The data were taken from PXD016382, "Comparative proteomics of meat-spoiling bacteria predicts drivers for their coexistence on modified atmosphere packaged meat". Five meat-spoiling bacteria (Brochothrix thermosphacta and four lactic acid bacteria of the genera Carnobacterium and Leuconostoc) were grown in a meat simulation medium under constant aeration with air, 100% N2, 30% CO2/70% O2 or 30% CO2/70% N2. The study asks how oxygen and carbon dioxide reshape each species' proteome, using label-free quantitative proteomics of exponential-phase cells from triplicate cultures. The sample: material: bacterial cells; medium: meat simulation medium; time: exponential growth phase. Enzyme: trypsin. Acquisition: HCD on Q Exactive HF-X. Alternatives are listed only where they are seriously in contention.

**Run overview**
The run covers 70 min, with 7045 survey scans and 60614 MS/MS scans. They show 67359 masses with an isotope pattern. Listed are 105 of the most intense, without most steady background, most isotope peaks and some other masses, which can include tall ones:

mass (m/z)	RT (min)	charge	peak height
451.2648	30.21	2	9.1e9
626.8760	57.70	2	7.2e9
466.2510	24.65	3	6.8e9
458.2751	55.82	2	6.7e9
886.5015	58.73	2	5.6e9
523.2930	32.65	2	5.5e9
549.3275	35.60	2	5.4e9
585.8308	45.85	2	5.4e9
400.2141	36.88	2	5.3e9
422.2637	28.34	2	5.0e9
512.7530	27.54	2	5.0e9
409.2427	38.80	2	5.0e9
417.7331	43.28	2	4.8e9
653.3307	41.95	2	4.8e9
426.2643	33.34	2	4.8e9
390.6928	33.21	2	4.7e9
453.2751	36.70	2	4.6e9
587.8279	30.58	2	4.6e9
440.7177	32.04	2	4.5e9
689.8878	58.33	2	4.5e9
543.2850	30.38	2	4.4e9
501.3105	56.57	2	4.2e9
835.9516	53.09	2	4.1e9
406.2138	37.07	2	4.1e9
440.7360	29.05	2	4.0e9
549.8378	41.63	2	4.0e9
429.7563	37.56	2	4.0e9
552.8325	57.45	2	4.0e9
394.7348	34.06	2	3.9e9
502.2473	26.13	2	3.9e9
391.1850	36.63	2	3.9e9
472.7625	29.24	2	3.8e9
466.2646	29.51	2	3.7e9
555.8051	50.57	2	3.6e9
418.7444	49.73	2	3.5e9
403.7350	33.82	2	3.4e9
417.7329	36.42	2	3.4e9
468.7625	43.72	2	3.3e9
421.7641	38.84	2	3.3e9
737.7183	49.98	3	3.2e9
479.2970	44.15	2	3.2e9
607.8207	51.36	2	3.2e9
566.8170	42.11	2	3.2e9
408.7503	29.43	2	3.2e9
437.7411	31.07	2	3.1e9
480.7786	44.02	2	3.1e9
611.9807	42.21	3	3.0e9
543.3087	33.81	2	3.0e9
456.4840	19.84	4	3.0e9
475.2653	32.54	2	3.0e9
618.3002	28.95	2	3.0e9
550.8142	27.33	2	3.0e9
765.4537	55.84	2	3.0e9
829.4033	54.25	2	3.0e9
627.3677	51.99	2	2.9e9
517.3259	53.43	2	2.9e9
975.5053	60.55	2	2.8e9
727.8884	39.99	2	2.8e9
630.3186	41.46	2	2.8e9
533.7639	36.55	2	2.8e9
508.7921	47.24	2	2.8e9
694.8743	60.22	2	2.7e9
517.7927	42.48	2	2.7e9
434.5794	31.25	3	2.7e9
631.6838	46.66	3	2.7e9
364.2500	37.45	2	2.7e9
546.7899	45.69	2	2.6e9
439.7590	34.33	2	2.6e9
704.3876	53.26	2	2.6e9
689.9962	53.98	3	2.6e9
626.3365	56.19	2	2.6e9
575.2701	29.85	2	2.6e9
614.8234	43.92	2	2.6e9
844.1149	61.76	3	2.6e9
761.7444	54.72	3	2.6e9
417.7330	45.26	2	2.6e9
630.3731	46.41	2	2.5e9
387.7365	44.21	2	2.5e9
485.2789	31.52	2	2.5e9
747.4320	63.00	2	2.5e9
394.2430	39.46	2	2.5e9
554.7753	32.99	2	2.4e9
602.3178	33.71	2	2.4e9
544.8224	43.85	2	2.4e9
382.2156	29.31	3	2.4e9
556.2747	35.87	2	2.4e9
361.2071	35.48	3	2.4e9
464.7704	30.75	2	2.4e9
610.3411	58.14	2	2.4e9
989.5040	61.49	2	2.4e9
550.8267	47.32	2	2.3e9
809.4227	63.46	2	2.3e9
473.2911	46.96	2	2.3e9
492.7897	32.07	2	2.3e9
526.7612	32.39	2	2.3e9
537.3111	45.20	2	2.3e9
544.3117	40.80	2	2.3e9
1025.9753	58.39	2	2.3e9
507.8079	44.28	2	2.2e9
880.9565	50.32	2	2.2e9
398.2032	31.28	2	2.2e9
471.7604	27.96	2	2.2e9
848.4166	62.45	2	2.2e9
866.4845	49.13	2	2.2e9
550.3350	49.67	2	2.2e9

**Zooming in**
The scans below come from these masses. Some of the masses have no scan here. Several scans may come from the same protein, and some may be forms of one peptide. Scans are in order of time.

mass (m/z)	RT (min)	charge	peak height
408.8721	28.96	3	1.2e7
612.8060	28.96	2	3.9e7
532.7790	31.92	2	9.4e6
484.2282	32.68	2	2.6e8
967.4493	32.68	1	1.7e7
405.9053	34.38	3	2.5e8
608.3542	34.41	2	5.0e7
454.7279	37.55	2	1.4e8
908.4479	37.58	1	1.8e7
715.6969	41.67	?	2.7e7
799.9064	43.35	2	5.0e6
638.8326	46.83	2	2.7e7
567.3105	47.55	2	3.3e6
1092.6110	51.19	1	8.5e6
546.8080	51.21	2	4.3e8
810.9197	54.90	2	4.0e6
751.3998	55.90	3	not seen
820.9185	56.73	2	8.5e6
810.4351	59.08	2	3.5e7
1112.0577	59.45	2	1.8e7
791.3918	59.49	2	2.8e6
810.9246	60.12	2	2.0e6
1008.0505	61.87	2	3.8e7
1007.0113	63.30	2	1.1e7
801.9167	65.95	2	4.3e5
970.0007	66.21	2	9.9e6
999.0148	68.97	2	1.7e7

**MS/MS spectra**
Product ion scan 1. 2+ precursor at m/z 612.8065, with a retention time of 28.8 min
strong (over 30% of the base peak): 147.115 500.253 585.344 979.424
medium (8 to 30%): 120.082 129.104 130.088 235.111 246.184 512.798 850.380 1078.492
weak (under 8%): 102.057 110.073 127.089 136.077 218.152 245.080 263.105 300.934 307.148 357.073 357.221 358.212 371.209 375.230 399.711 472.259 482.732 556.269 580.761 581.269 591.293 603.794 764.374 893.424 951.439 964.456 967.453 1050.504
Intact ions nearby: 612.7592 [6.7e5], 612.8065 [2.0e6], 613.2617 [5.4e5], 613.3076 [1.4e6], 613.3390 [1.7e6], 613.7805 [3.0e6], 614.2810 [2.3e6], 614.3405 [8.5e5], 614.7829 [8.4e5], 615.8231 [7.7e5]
Assignment: TRSEGFGDEVK (prob. 90%)
Protein: Glutamyl-tRNA(Gln) amidotransferase subunit A (gatA, A0ABM9VA41)
Labelled peaks: {"E immonium": 102.057, "F immonium": 120.082, "y1-H2O": 129.104, "y1-NH3": 130.088, "y1": 147.115, "y2": 246.184, "y3-H2O": 357.221, "y3": 375.230, "p-H2O++": 603.794, "b8": 850.380, "y9": 967.453, "b9": 979.424, "a10": 1050.504, "b10": 1078.492}

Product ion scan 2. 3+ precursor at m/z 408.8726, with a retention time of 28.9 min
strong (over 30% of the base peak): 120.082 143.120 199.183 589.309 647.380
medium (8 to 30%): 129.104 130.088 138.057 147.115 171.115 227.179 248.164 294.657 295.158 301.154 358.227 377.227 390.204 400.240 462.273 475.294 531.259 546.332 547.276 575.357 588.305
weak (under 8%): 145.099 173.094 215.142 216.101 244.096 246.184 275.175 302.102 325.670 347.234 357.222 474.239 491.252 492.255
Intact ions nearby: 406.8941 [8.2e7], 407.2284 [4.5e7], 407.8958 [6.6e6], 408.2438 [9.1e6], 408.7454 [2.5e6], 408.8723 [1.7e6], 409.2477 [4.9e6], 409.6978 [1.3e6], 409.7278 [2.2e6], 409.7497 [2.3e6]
Assignment: TRSEGFGDEVK (prob. 99%)
Protein: Glutamyl-tRNA(Gln) amidotransferase subunit A (gatA, A0ABM9VA41)
Labelled peaks: {"F immonium": 120.082, "y1-H2O": 129.104, "y1-NH3": 130.088, "y1": 147.115, "y2": 246.184, "b4": 474.239, "b5": 531.259, "y5": 547.276}

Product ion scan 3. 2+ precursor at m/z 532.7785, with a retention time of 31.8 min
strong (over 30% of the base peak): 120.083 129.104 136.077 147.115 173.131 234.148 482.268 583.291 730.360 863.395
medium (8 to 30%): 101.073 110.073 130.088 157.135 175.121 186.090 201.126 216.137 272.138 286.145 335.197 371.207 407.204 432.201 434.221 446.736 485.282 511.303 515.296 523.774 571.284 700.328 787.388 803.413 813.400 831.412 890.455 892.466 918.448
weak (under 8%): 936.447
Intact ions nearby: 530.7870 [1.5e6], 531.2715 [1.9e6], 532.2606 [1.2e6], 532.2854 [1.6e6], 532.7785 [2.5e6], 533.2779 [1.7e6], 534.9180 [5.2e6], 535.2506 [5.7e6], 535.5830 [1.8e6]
Assignment: RDVPDFTSK (prob. 99%)
Protein: Glutamyl-tRNA(Gln) amidotransferase subunit A (gatA, A0ABM9VA41)
Labelled peaks: {"F immonium": 120.083, "y1-H2O": 129.104, "y1-NH3": 130.088, "y1": 147.115, "y2-H2O": 216.137, "y2": 234.148, "b2": 272.138, "y3": 335.197, "b3": 371.207, "b7-H2O++": 407.204, "y4": 482.268, "p-H2O++": 523.774, "b5": 583.291, "b6": 730.360, "a7": 803.413, "b7-H2O": 813.400, "b7": 831.412, "b8": 918.448}

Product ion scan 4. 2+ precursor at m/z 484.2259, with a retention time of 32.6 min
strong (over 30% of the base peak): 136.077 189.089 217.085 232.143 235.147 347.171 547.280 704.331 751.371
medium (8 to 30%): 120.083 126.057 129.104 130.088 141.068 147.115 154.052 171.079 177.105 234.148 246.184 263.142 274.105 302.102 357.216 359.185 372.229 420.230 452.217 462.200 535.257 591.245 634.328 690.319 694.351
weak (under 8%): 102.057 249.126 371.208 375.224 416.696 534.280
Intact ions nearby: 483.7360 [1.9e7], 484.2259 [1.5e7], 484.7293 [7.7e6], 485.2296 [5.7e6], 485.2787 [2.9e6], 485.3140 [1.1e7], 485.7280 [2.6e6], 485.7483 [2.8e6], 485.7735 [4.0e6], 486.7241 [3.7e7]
Compared with scan 2, this peptide measures about 257.16 Da lighter. The peaks in common include scan 2's y1, y2 and y5. Shifted by that mass: that scan's b4 to 217.085 (b2 here), b5 to 274.105 (b3 here).
Assignment: SEGFGDEVK (prob. 90%)
Protein: Glutamyl-tRNA(Gln) amidotransferase subunit A (gatA, A0ABM9VA41)
Labelled peaks: {"E immonium": 102.057, "F immonium": 120.083, "y1-H2O": 129.104, "y1-NH3": 130.088, "y1": 147.115, "a2": 189.089, "b2": 217.085, "y2": 246.184, "b3": 274.105, "GDE internal": 302.102, "y3-H2O": 357.216, "y3": 375.224, "y5": 547.280, "y6": 694.351, "y7": 751.371}

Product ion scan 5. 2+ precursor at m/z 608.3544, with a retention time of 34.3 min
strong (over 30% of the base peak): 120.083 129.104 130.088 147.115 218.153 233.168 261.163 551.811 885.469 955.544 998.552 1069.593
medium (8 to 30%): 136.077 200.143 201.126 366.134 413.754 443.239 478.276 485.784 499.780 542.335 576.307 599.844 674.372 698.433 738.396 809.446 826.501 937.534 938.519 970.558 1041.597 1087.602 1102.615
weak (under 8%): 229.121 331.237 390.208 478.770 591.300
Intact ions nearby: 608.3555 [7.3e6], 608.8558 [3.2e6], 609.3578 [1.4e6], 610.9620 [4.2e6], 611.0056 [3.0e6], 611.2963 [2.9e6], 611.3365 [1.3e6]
Assignment: LFEQRPNIAK (prob. 99%)
Protein: Glutamyl-tRNA(Gln) amidotransferase subunit A (gatA, A0ABM9VA41)
Labelled peaks: {"F immonium": 120.083, "y1-H2O": 129.104, "y1-NH3": 130.088, "y1": 147.115, "y2-H2O": 200.143, "y2-NH3": 201.126, "y2": 218.153, "a2": 233.168, "b2": 261.163, "y3": 331.237, "b3": 390.208, "y7++": 413.754, "b7++": 443.239, "y8++": 478.276, "b8++": 499.780, "y5": 542.335, "y9++": 551.811, "p-NH3++": 599.844, "b5": 674.372, "y6": 698.433, "y7": 826.501, "b7": 885.469, "y8-H2O": 937.534, "y8-NH3": 938.519, "y8": 955.544, "a8": 970.558, "b8": 998.552, "a9": 1041.597, "b9": 1069.593, "y9": 1102.615}

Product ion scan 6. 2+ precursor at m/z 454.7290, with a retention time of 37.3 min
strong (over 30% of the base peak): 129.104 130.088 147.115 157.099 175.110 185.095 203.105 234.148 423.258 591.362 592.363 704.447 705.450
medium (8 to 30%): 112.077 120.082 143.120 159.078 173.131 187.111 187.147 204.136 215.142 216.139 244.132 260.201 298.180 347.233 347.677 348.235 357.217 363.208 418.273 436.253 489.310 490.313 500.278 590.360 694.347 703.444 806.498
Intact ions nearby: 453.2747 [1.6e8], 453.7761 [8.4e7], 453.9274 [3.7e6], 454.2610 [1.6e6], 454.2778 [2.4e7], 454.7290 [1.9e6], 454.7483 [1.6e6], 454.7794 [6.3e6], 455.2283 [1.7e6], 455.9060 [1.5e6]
Assignment: DVPDFTSK (prob. 90%)
Protein: Glutamyl-tRNA(Gln) amidotransferase subunit A (gatA, A0ABM9VA41)
Labelled peaks: {"F immonium": 120.082, "y1-NH3": 130.088, "y1": 147.115, "a2": 187.111, "y2": 234.148, "y6++": 347.677, "y6": 694.347}

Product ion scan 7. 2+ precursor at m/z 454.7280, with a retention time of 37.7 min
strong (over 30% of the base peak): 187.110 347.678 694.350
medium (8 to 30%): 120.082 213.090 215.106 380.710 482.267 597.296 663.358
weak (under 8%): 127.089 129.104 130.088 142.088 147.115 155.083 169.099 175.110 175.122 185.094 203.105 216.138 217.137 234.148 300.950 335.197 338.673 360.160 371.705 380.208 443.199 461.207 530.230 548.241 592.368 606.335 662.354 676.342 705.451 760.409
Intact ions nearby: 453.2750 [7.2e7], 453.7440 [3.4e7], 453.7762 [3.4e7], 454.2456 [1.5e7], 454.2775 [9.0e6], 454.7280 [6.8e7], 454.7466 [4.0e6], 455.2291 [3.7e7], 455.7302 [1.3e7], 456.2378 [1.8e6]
The same precursor as scan 6 and at about the same time. Recurring here: scan 6's y1, y2, y6 and y6++.
Assignment: DVPDFTSK (prob. 99%)
Protein: Glutamyl-tRNA(Gln) amidotransferase subunit A (gatA, A0ABM9VA41)
Labelled peaks: {"F immonium": 120.082, "y1-H2O": 129.104, "y1-NH3": 130.088, "y1": 147.115, "PD-CO internal": 185.094, "a2": 187.110, "PD internal": 213.090, "b2": 215.106, "y2-H2O": 216.138, "y2": 234.148, "y3": 335.197, "y6-H2O++": 338.673, "y6++": 347.678, "PDF internal": 360.160, "PDFT internal": 461.207, "y4": 482.267, "PDFTS internal": 548.241, "y5": 597.296, "y6-H2O": 676.342, "y6": 694.350}

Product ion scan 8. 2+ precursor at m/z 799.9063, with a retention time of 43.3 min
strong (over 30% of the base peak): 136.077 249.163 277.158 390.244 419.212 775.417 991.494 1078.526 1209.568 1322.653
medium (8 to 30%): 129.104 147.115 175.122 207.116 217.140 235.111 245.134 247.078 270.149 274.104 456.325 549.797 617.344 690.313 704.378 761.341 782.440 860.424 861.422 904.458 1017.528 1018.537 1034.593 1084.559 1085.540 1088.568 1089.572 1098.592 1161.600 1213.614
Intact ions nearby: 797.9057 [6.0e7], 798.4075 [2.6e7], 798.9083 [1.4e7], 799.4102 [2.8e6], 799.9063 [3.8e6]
Assignment: YIIMSSEASSNLQR (prob. 99%)
Protein: Glutamyl-tRNA(Gln) amidotransferase subunit A (gatA, A0ABM9VA41)
Labelled peaks: {"Y immonium": 136.077, "y1": 175.122, "IM-CO internal": 217.140, "IM internal": 245.134, "a2": 249.163, "b2": 277.158, "b3": 390.244, "y5": 617.344, "y6": 704.378, "y7": 775.417, "y8": 904.458, "y9": 991.494, "y10": 1078.526, "y11": 1209.568, "y12": 1322.653}

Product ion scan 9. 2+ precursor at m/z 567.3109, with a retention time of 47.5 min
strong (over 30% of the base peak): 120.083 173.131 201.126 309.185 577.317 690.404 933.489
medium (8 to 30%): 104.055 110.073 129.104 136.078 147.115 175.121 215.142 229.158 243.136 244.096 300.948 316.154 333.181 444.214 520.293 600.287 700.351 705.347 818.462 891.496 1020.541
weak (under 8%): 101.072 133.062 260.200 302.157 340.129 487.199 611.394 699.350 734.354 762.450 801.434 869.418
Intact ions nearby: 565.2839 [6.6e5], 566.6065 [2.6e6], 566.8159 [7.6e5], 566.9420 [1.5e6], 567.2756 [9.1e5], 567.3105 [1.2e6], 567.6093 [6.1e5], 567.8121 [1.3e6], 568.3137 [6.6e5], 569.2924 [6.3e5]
Assignment: SLDQIGPFTR (prob. 99%)
Protein: Glutamyl-tRNA(Gln) amidotransferase subunit A (gatA, A0ABM9VA41)
Labelled peaks: {"Q immonium": 101.072, "F immonium": 120.083, "a2": 173.131, "y1": 175.121, "b2": 201.126, "DQ internal": 244.096, "b3": 316.154, "b4": 444.214, "y4": 520.293, "y5": 577.317, "y6": 690.404, "y7-NH3": 801.434, "y7": 818.462, "y8": 933.489}

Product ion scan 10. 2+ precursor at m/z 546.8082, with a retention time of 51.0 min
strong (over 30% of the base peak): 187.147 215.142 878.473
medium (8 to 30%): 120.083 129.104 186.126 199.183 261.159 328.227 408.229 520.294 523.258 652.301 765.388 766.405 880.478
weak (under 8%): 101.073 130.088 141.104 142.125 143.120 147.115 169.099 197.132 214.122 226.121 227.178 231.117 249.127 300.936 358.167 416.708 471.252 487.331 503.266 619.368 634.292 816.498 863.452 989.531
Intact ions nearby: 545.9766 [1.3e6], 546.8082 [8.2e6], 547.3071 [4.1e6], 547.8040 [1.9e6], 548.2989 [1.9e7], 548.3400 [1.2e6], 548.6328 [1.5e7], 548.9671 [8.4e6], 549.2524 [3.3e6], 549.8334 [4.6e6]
Assignment: TLLIEDFNK (prob. 99%)
Protein: Glutamyl-tRNA(Gln) amidotransferase subunit A (gatA, A0ABM9VA41)
Labelled peaks: {"F immonium": 120.083, "y1-H2O": 129.104, "y1-NH3": 130.088, "y1": 147.115, "a2": 187.147, "b2-H2O": 197.132, "LL-CO internal": 199.183, "b2": 215.142, "LL internal": 227.178, "y2": 261.159, "b3": 328.227, "IED internal": 358.167, "y3": 408.229, "LIED internal": 471.252, "y4": 523.258, "y5-H2O": 634.292, "y5": 652.301, "y6": 765.388, "y7": 878.473}

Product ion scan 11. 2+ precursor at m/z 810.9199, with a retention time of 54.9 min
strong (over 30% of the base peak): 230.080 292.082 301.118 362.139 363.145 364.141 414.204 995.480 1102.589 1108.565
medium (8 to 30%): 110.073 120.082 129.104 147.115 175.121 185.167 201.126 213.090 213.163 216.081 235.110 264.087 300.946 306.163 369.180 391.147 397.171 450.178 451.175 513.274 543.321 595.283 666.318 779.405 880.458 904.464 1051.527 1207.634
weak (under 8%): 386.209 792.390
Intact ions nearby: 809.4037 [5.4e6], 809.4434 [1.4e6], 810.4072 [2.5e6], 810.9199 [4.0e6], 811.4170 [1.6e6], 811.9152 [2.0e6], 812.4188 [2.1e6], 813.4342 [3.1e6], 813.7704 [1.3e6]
Assignment: DNALVLN(deam)TIAGFDEK (prob. 99%)
Protein: Glutamyl-tRNA(Gln) amidotransferase subunit A (gatA, A0ABM9VA41)
Labelled peaks: {"F immonium": 120.082, "y1-H2O": 129.104, "y1": 147.115, "LV-CO internal": 185.167, "LV internal": 213.163, "b2": 230.080, "b3": 301.118, "a4": 386.209, "b4": 414.204, "b5": 513.274, "y5": 595.283, "y6": 666.318, "y7": 779.405, "y8": 880.458, "y9": 995.480, "y10": 1108.565, "y11": 1207.634}

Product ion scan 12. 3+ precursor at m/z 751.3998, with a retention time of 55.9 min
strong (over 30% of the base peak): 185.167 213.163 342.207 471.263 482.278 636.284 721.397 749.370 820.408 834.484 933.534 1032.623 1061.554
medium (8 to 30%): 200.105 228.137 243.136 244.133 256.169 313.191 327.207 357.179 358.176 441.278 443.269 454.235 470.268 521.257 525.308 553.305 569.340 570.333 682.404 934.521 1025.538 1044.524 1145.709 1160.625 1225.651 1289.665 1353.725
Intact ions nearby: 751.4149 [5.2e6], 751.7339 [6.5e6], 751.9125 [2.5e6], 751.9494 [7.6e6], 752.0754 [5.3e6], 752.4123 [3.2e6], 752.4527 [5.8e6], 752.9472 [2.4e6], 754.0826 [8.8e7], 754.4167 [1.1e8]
Assignment: AAIAQLEAMGATVDEVSLPHTK (prob. 90%)
Protein: Glutamyl-tRNA(Gln) amidotransferase subunit A (gatA, A0ABM9VA41)
Labelled peaks: {"b3": 256.169, "b4": 327.207, "y4": 482.278, "y6": 682.404, "y9": 1025.538, "y11": 1225.651, "y13": 1353.725}
Likely co-fragmented peptide: VLEVQLAIDTGMGR/2 at m/z 751.42, with b2 213.163, b3 342.207, b4 441.278, y5 521.257, b5 569.340, y6 636.284, y7 749.370, y8 820.408, y10 1061.554, y11 1160.625, y12 1289.665

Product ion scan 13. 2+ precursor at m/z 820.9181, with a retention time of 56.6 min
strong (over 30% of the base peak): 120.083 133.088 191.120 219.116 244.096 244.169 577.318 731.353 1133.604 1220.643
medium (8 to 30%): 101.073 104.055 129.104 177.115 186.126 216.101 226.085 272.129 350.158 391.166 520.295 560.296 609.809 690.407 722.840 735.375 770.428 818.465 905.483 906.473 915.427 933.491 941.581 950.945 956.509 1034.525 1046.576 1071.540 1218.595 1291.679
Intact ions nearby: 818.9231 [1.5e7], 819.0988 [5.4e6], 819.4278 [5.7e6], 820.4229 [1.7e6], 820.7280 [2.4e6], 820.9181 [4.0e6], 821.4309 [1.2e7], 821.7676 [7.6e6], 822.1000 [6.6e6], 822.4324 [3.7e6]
Against scan 9, the neutral mass is about 507.21 Da heavier. Recurring here: scan 9's y4, y5, y6, y7 and y8.
Assignment: FAMASSLDQIGPFTR (prob. 99%)
Protein: Glutamyl-tRNA(Gln) amidotransferase subunit A (gatA, A0ABM9VA41)
Labelled peaks: {"Q immonium": 101.073, "M immonium": 104.055, "F immonium": 120.083, "a2": 191.120, "DQ-CO internal": 216.101, "b2": 219.116, "DQ internal": 244.096, "b3": 350.158, "y4": 520.295, "y5-NH3": 560.296, "y5": 577.318, "y6": 690.407, "y7": 818.465, "y8": 933.491, "y9": 1046.576, "y10": 1133.604, "b12": 1218.595, "y11": 1220.643, "y12": 1291.679}

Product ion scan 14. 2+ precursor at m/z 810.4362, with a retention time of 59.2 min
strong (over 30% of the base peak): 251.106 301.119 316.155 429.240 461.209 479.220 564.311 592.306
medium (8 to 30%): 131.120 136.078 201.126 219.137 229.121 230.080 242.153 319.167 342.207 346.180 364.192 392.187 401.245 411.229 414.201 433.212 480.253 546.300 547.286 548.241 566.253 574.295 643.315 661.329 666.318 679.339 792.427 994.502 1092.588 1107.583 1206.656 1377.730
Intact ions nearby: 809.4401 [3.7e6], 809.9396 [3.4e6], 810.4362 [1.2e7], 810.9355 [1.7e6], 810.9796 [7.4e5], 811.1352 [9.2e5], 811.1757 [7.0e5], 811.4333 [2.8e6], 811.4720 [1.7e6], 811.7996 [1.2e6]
Compared with scan 11, the neutral mass is about 0.97 Da lighter. The peaks in common include that scan's b2, b3, b4 and y6. Shifted by that mass: scan 11's y9 to 994.502, y10 to 1107.583, y11 to 1206.656.
Assignment: DNALVLNTIAGFDEK (prob. 90%)
Protein: Glutamyl-tRNA(Gln) amidotransferase subunit A (gatA, A0ABM9VA41)
Labelled peaks: {"b2": 230.080, "b3": 301.119, "b4": 414.201, "y6": 666.318, "y9": 994.502, "y10": 1107.583, "y11": 1206.656}

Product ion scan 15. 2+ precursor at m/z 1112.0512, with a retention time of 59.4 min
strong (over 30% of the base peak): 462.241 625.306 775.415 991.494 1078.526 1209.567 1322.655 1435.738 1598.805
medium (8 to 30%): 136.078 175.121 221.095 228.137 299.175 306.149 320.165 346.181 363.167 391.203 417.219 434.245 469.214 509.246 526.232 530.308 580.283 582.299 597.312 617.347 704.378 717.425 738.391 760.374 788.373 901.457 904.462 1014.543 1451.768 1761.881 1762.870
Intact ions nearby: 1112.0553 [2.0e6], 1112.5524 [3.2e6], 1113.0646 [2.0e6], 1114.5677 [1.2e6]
Compared with scan 8, the neutral mass is about 624.29 Da heavier. Shared peaks include scan 8's y5, y6, y7, y8, y9, y10, y11 and y12. Shifted by that mass: scan 8's b2 to 901.457 (b8 here), b3 to 1014.543 (b9 here).
Assignment: YGVAAYYIIMSSEASSNLQR (prob. 99%)
Protein: Glutamyl-tRNA(Gln) amidotransferase subunit A (gatA, A0ABM9VA41)
Labelled peaks: {"Y immonium": 136.078, "y1": 175.121, "b2": 221.095, "NL internal": 228.137, "GVAA internal": 299.175, "AAY internal": 306.149, "b3": 320.165, "b4": 391.203, "a5": 434.245, "b5": 462.241, "AAYY internal": 469.214, "y4": 530.308, "a6": 597.312, "y5": 617.347, "b6": 625.306, "y6": 704.378, "a7": 760.374, "y7": 775.415, "b7": 788.373, "b8": 901.457, "y8": 904.462, "y9": 991.494, "b9": 1014.543, "y10": 1078.526, "y11": 1209.567, "y12": 1322.655, "y13": 1435.738, "y14": 1598.805, "y15": 1761.881, "y15 iso1": 1762.870}

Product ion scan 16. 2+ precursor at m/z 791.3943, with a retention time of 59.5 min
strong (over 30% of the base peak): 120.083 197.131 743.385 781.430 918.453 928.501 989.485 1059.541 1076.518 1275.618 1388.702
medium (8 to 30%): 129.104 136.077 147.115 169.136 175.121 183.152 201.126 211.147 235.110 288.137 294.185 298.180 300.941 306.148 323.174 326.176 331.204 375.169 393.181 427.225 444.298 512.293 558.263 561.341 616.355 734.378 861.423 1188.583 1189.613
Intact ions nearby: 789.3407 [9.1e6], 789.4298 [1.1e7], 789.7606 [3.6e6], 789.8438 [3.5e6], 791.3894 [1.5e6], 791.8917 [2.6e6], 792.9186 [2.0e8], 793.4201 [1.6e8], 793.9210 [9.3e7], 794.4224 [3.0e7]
Assignment: GTFSLSAGAYDAFFK (prob. 99%)
Protein: Glutamyl-tRNA(Gln) amidotransferase subunit A (gatA, A0ABM9VA41)
Labelled peaks: {"F immonium": 120.083, "y1-H2O": 129.104, "Y immonium": 136.077, "y1": 147.115, "b3-H2O": 288.137, "y2": 294.185, "b3": 306.148, "b4-H2O": 375.169, "b4": 393.181, "y4": 512.293, "y7": 861.423, "y8": 918.453, "y9": 989.485, "y10": 1076.518, "y11": 1189.613}

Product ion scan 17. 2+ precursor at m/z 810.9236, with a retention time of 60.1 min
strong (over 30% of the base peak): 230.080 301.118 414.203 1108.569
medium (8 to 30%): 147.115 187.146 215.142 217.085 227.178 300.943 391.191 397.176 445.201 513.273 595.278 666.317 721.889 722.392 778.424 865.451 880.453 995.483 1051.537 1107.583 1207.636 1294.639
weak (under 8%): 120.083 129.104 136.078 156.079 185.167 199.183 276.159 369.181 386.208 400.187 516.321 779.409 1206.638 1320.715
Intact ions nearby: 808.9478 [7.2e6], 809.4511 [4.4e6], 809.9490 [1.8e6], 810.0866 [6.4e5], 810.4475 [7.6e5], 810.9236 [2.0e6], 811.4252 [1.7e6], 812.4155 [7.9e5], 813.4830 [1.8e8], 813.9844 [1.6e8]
The same precursor as scan 11, but 5 min later. Shared peaks include that scan's y1, y5, y6, y7, y8, y9, y10 and y11.
Assignment: DNALVLN(deam)TIAGFDEK (prob. 99%)
Protein: Glutamyl-tRNA(Gln) amidotransferase subunit A (gatA, A0ABM9VA41)
Labelled peaks: {"F immonium": 120.083, "y1-H2O": 129.104, "y1": 147.115, "TI-CO internal": 187.146, "TI internal": 215.142, "N(deam)T internal": 217.085, "b2": 230.080, "y2": 276.159, "b3": 301.118, "a4": 386.208, "y3": 391.191, "b4-NH3": 397.176, "b4": 414.203, "b5": 513.273, "y5": 595.278, "y6": 666.317, "y7": 779.409, "y8": 880.453, "y9": 995.483, "y10": 1108.569, "y11": 1207.636, "y12": 1320.715}

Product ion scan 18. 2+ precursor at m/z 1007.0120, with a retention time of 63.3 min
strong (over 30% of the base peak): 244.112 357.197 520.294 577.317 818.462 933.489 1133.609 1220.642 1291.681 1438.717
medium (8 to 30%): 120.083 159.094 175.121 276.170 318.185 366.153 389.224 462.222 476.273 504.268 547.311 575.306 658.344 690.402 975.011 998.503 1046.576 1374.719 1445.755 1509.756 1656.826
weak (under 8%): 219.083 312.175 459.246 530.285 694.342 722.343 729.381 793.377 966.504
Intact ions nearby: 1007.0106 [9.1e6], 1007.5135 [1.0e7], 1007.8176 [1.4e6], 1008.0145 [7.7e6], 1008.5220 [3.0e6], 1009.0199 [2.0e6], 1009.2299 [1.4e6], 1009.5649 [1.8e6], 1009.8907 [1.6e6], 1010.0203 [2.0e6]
Against scan 13, this peptide measures about 372.19 Da heavier. The peaks in common include scan 13's y5, y6, y7, y8, y9, y10, y11 and y12. Shifted by that mass: scan 13's b3 to 722.343 (b6 here).
Assignment: WGLFAM(ox)ASSLDQIGPFTR (prob. 99%)
Protein: Glutamyl-tRNA(Gln) amidotransferase subunit A (gatA, A0ABM9VA41)
Labelled peaks: {"F immonium": 120.083, "W immonium": 159.094, "y1": 175.121, "AM(ox) internal": 219.083, "b2": 244.112, "y2": 276.170, "GLF internal": 318.185, "b3": 357.197, "FAM(ox) internal": 366.153, "GLFA internal": 389.224, "a4": 476.273, "b4": 504.268, "y4": 520.294, "a5": 547.311, "b5": 575.306, "y5": 577.317, "b6-CH4SO": 658.344, "y6": 690.402, "a6": 694.342, "b6": 722.343, "b7-CH4SO": 729.381, "b7": 793.377, "y7": 818.462, "y8": 933.489, "p-CH4SO++": 975.011, "p-NH3++": 998.503, "y9": 1046.576, "y10": 1133.609, "y11": 1220.642, "y12": 1291.681, "y13-CH4SO": 1374.719, "y13": 1438.717, "y14-CH4SO": 1445.755, "y14": 1509.756, "y15": 1656.826}

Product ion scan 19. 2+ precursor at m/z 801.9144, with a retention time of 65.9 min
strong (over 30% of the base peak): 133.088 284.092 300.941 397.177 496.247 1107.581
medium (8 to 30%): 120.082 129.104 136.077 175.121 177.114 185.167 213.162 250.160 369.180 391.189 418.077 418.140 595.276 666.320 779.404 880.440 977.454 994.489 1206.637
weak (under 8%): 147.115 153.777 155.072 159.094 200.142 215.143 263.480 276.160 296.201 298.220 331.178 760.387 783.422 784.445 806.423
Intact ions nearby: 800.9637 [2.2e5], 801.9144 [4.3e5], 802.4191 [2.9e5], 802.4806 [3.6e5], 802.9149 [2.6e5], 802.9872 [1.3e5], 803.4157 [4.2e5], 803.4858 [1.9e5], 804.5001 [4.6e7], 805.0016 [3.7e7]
Compared with scan 14, the neutral mass is about 17.04 Da lighter. Shared peaks include scan 14's y6, y9, y10 and y11.
Assignment: DN(-nh3)ALVLNTIAGFDEK (prob. 70%)
Protein: Glutamyl-tRNA(Gln) amidotransferase subunit A (gatA, A0ABM9VA41), if the peptide is right
Labelled peaks: {"F immonium": 120.082, "y1-H2O": 129.104, "y1": 147.115, "LV-CO internal": 185.167, "LV internal": 213.162, "TI internal": 215.143, "y2": 276.160, "b3": 284.092, "a4": 369.180, "y3": 391.189, "b4": 397.177, "b5": 496.247, "y5": 595.276, "y6": 666.320, "y7": 779.404, "b8-H2O": 806.423, "y8": 880.440, "y9": 994.489, "y10": 1107.581, "y11": 1206.637}

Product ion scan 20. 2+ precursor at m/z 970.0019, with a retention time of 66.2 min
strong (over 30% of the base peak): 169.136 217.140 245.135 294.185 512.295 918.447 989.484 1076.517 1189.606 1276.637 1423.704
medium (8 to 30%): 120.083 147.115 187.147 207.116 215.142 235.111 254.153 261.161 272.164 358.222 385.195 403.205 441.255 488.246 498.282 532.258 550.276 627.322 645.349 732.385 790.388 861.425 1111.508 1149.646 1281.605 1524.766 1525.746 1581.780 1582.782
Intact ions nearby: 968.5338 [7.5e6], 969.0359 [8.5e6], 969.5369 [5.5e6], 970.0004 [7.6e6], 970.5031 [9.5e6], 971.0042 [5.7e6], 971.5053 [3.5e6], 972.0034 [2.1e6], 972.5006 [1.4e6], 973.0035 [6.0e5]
Against scan 16, the neutral mass is about 357.22 Da heavier. The peaks in common include scan 16's y1, y2, y4, y7, y8, y9, y10 and y11.
Assignment: IMLGTFSLSAGAYDAFFK (prob. 99%)
Protein: Glutamyl-tRNA(Gln) amidotransferase subunit A (gatA, A0ABM9VA41)
Labelled peaks: {"F immonium": 120.083, "y1": 147.115, "FS-CO internal": 207.116, "a2": 217.140, "FS internal": 235.111, "b2": 245.135, "LGT-H2O internal": 254.153, "LGT internal": 272.164, "y2": 294.185, "b3": 358.222, "MLGT internal": 403.205, "y3": 441.255, "b5-H2O": 498.282, "y4": 512.295, "y5": 627.322, "b6-H2O": 645.349, "b7-H2O": 732.385, "y6": 790.388, "y7": 861.425, "y8": 918.447, "y9": 989.484, "y10": 1076.517, "y11": 1189.606, "y12": 1276.637, "y13": 1423.704, "y14": 1524.766, "y15": 1581.780, "y15 iso1": 1582.782}

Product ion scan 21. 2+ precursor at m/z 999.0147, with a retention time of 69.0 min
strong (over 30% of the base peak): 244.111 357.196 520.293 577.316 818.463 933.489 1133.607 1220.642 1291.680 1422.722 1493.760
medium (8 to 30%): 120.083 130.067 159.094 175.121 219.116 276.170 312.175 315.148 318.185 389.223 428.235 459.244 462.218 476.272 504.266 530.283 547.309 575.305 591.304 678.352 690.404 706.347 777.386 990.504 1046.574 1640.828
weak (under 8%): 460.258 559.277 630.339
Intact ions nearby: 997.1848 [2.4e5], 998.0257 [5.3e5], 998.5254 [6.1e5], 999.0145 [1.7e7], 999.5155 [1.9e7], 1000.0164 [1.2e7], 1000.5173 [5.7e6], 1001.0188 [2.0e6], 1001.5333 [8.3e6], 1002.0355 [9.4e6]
Compared with scan 18, this peptide measures about 15.99 Da lighter. Recurring here: that scan's y5, y6, y7, y8, y9, y10, y11 and y12. Moved by the same mass: that scan's b6 to 706.347, b7 to 777.386, y13 to 1422.722, y14 to 1493.760, y15 to 1640.828.
Assignment: WGLFAMASSLDQIGPFTR (prob. 99%)
Protein: Glutamyl-tRNA(Gln) amidotransferase subunit A (gatA, A0ABM9VA41)
Labelled peaks: {"F immonium": 120.083, "W immonium": 159.094, "y1": 175.121, "FA internal": 219.116, "b2": 244.111, "y2": 276.170, "GLF internal": 318.185, "b3": 357.196, "GLFA internal": 389.223, "a4": 476.272, "b4": 504.266, "y4": 520.293, "a5": 547.309, "b5": 575.305, "y5": 577.316, "a6": 678.352, "y6": 690.404, "b6": 706.347, "b7": 777.386, "y7": 818.463, "y8": 933.489, "p-NH3++": 990.504, "y9": 1046.574, "y10": 1133.607, "y11": 1220.642, "y12": 1291.680, "y13": 1422.722, "y14": 1493.760, "y15": 1640.828}

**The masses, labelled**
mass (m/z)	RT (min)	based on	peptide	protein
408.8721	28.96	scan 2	TRSEGFGDEVK	gatA
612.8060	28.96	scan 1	TRSEGFGDEVK	gatA
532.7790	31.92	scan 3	RDVPDFTSK	gatA
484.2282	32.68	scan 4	SEGFGDEVK	gatA
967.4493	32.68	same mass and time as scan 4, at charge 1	SEGFGDEVK	gatA
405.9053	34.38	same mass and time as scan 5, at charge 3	LFEQRPNIAK	gatA
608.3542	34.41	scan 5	LFEQRPNIAK	gatA
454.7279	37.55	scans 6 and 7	DVPDFTSK	gatA
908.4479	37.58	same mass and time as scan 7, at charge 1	DVPDFTSK	gatA
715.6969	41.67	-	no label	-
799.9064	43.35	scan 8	YIIMSSEASSNLQR	gatA
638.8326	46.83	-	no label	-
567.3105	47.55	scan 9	SLDQIGPFTR	gatA
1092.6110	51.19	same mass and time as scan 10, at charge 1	TLLIEDFNK	gatA
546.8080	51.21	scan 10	TLLIEDFNK	gatA
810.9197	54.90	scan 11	DNALVLN(deam)TIAGFDEK	gatA
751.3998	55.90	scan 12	AAIAQLEAMGATVDEVSLPHTK	gatA
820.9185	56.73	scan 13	FAMASSLDQIGPFTR	gatA
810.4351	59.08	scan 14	DNALVLNTIAGFDEK	gatA
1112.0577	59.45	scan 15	YGVAAYYIIMSSEASSNLQR	gatA
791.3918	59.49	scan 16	GTFSLSAGAYDAFFK	gatA
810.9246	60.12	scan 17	DNALVLN(deam)TIAGFDEK	gatA
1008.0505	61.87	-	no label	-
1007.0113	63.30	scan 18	WGLFAM(ox)ASSLDQIGPFTR	gatA
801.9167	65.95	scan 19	DN(-nh3)ALVLNTIAGFDEK (uncertain)	gatA, if the peptide is right
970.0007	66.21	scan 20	IMLGTFSLSAGAYDAFFK	gatA
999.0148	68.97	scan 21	WGLFAMASSLDQIGPFTR	gatA

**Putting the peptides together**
- Scans 1, 2, 3, 4, 5, 6, 7, 8, 9, 10, 11, 12, 13, 14, 15, 16, 17, 18, 20 and 21: 15 peptides of Glutamyl-tRNA(Gln) amidotransferase subunit A (gatA, A0ABM9VA41). These scans cover residues 200-217, 221-235, 242-250, 281-322, 345-355, 358-375, 382-390 and 477-486 of its 488 residues. Scan 19 may belong here too.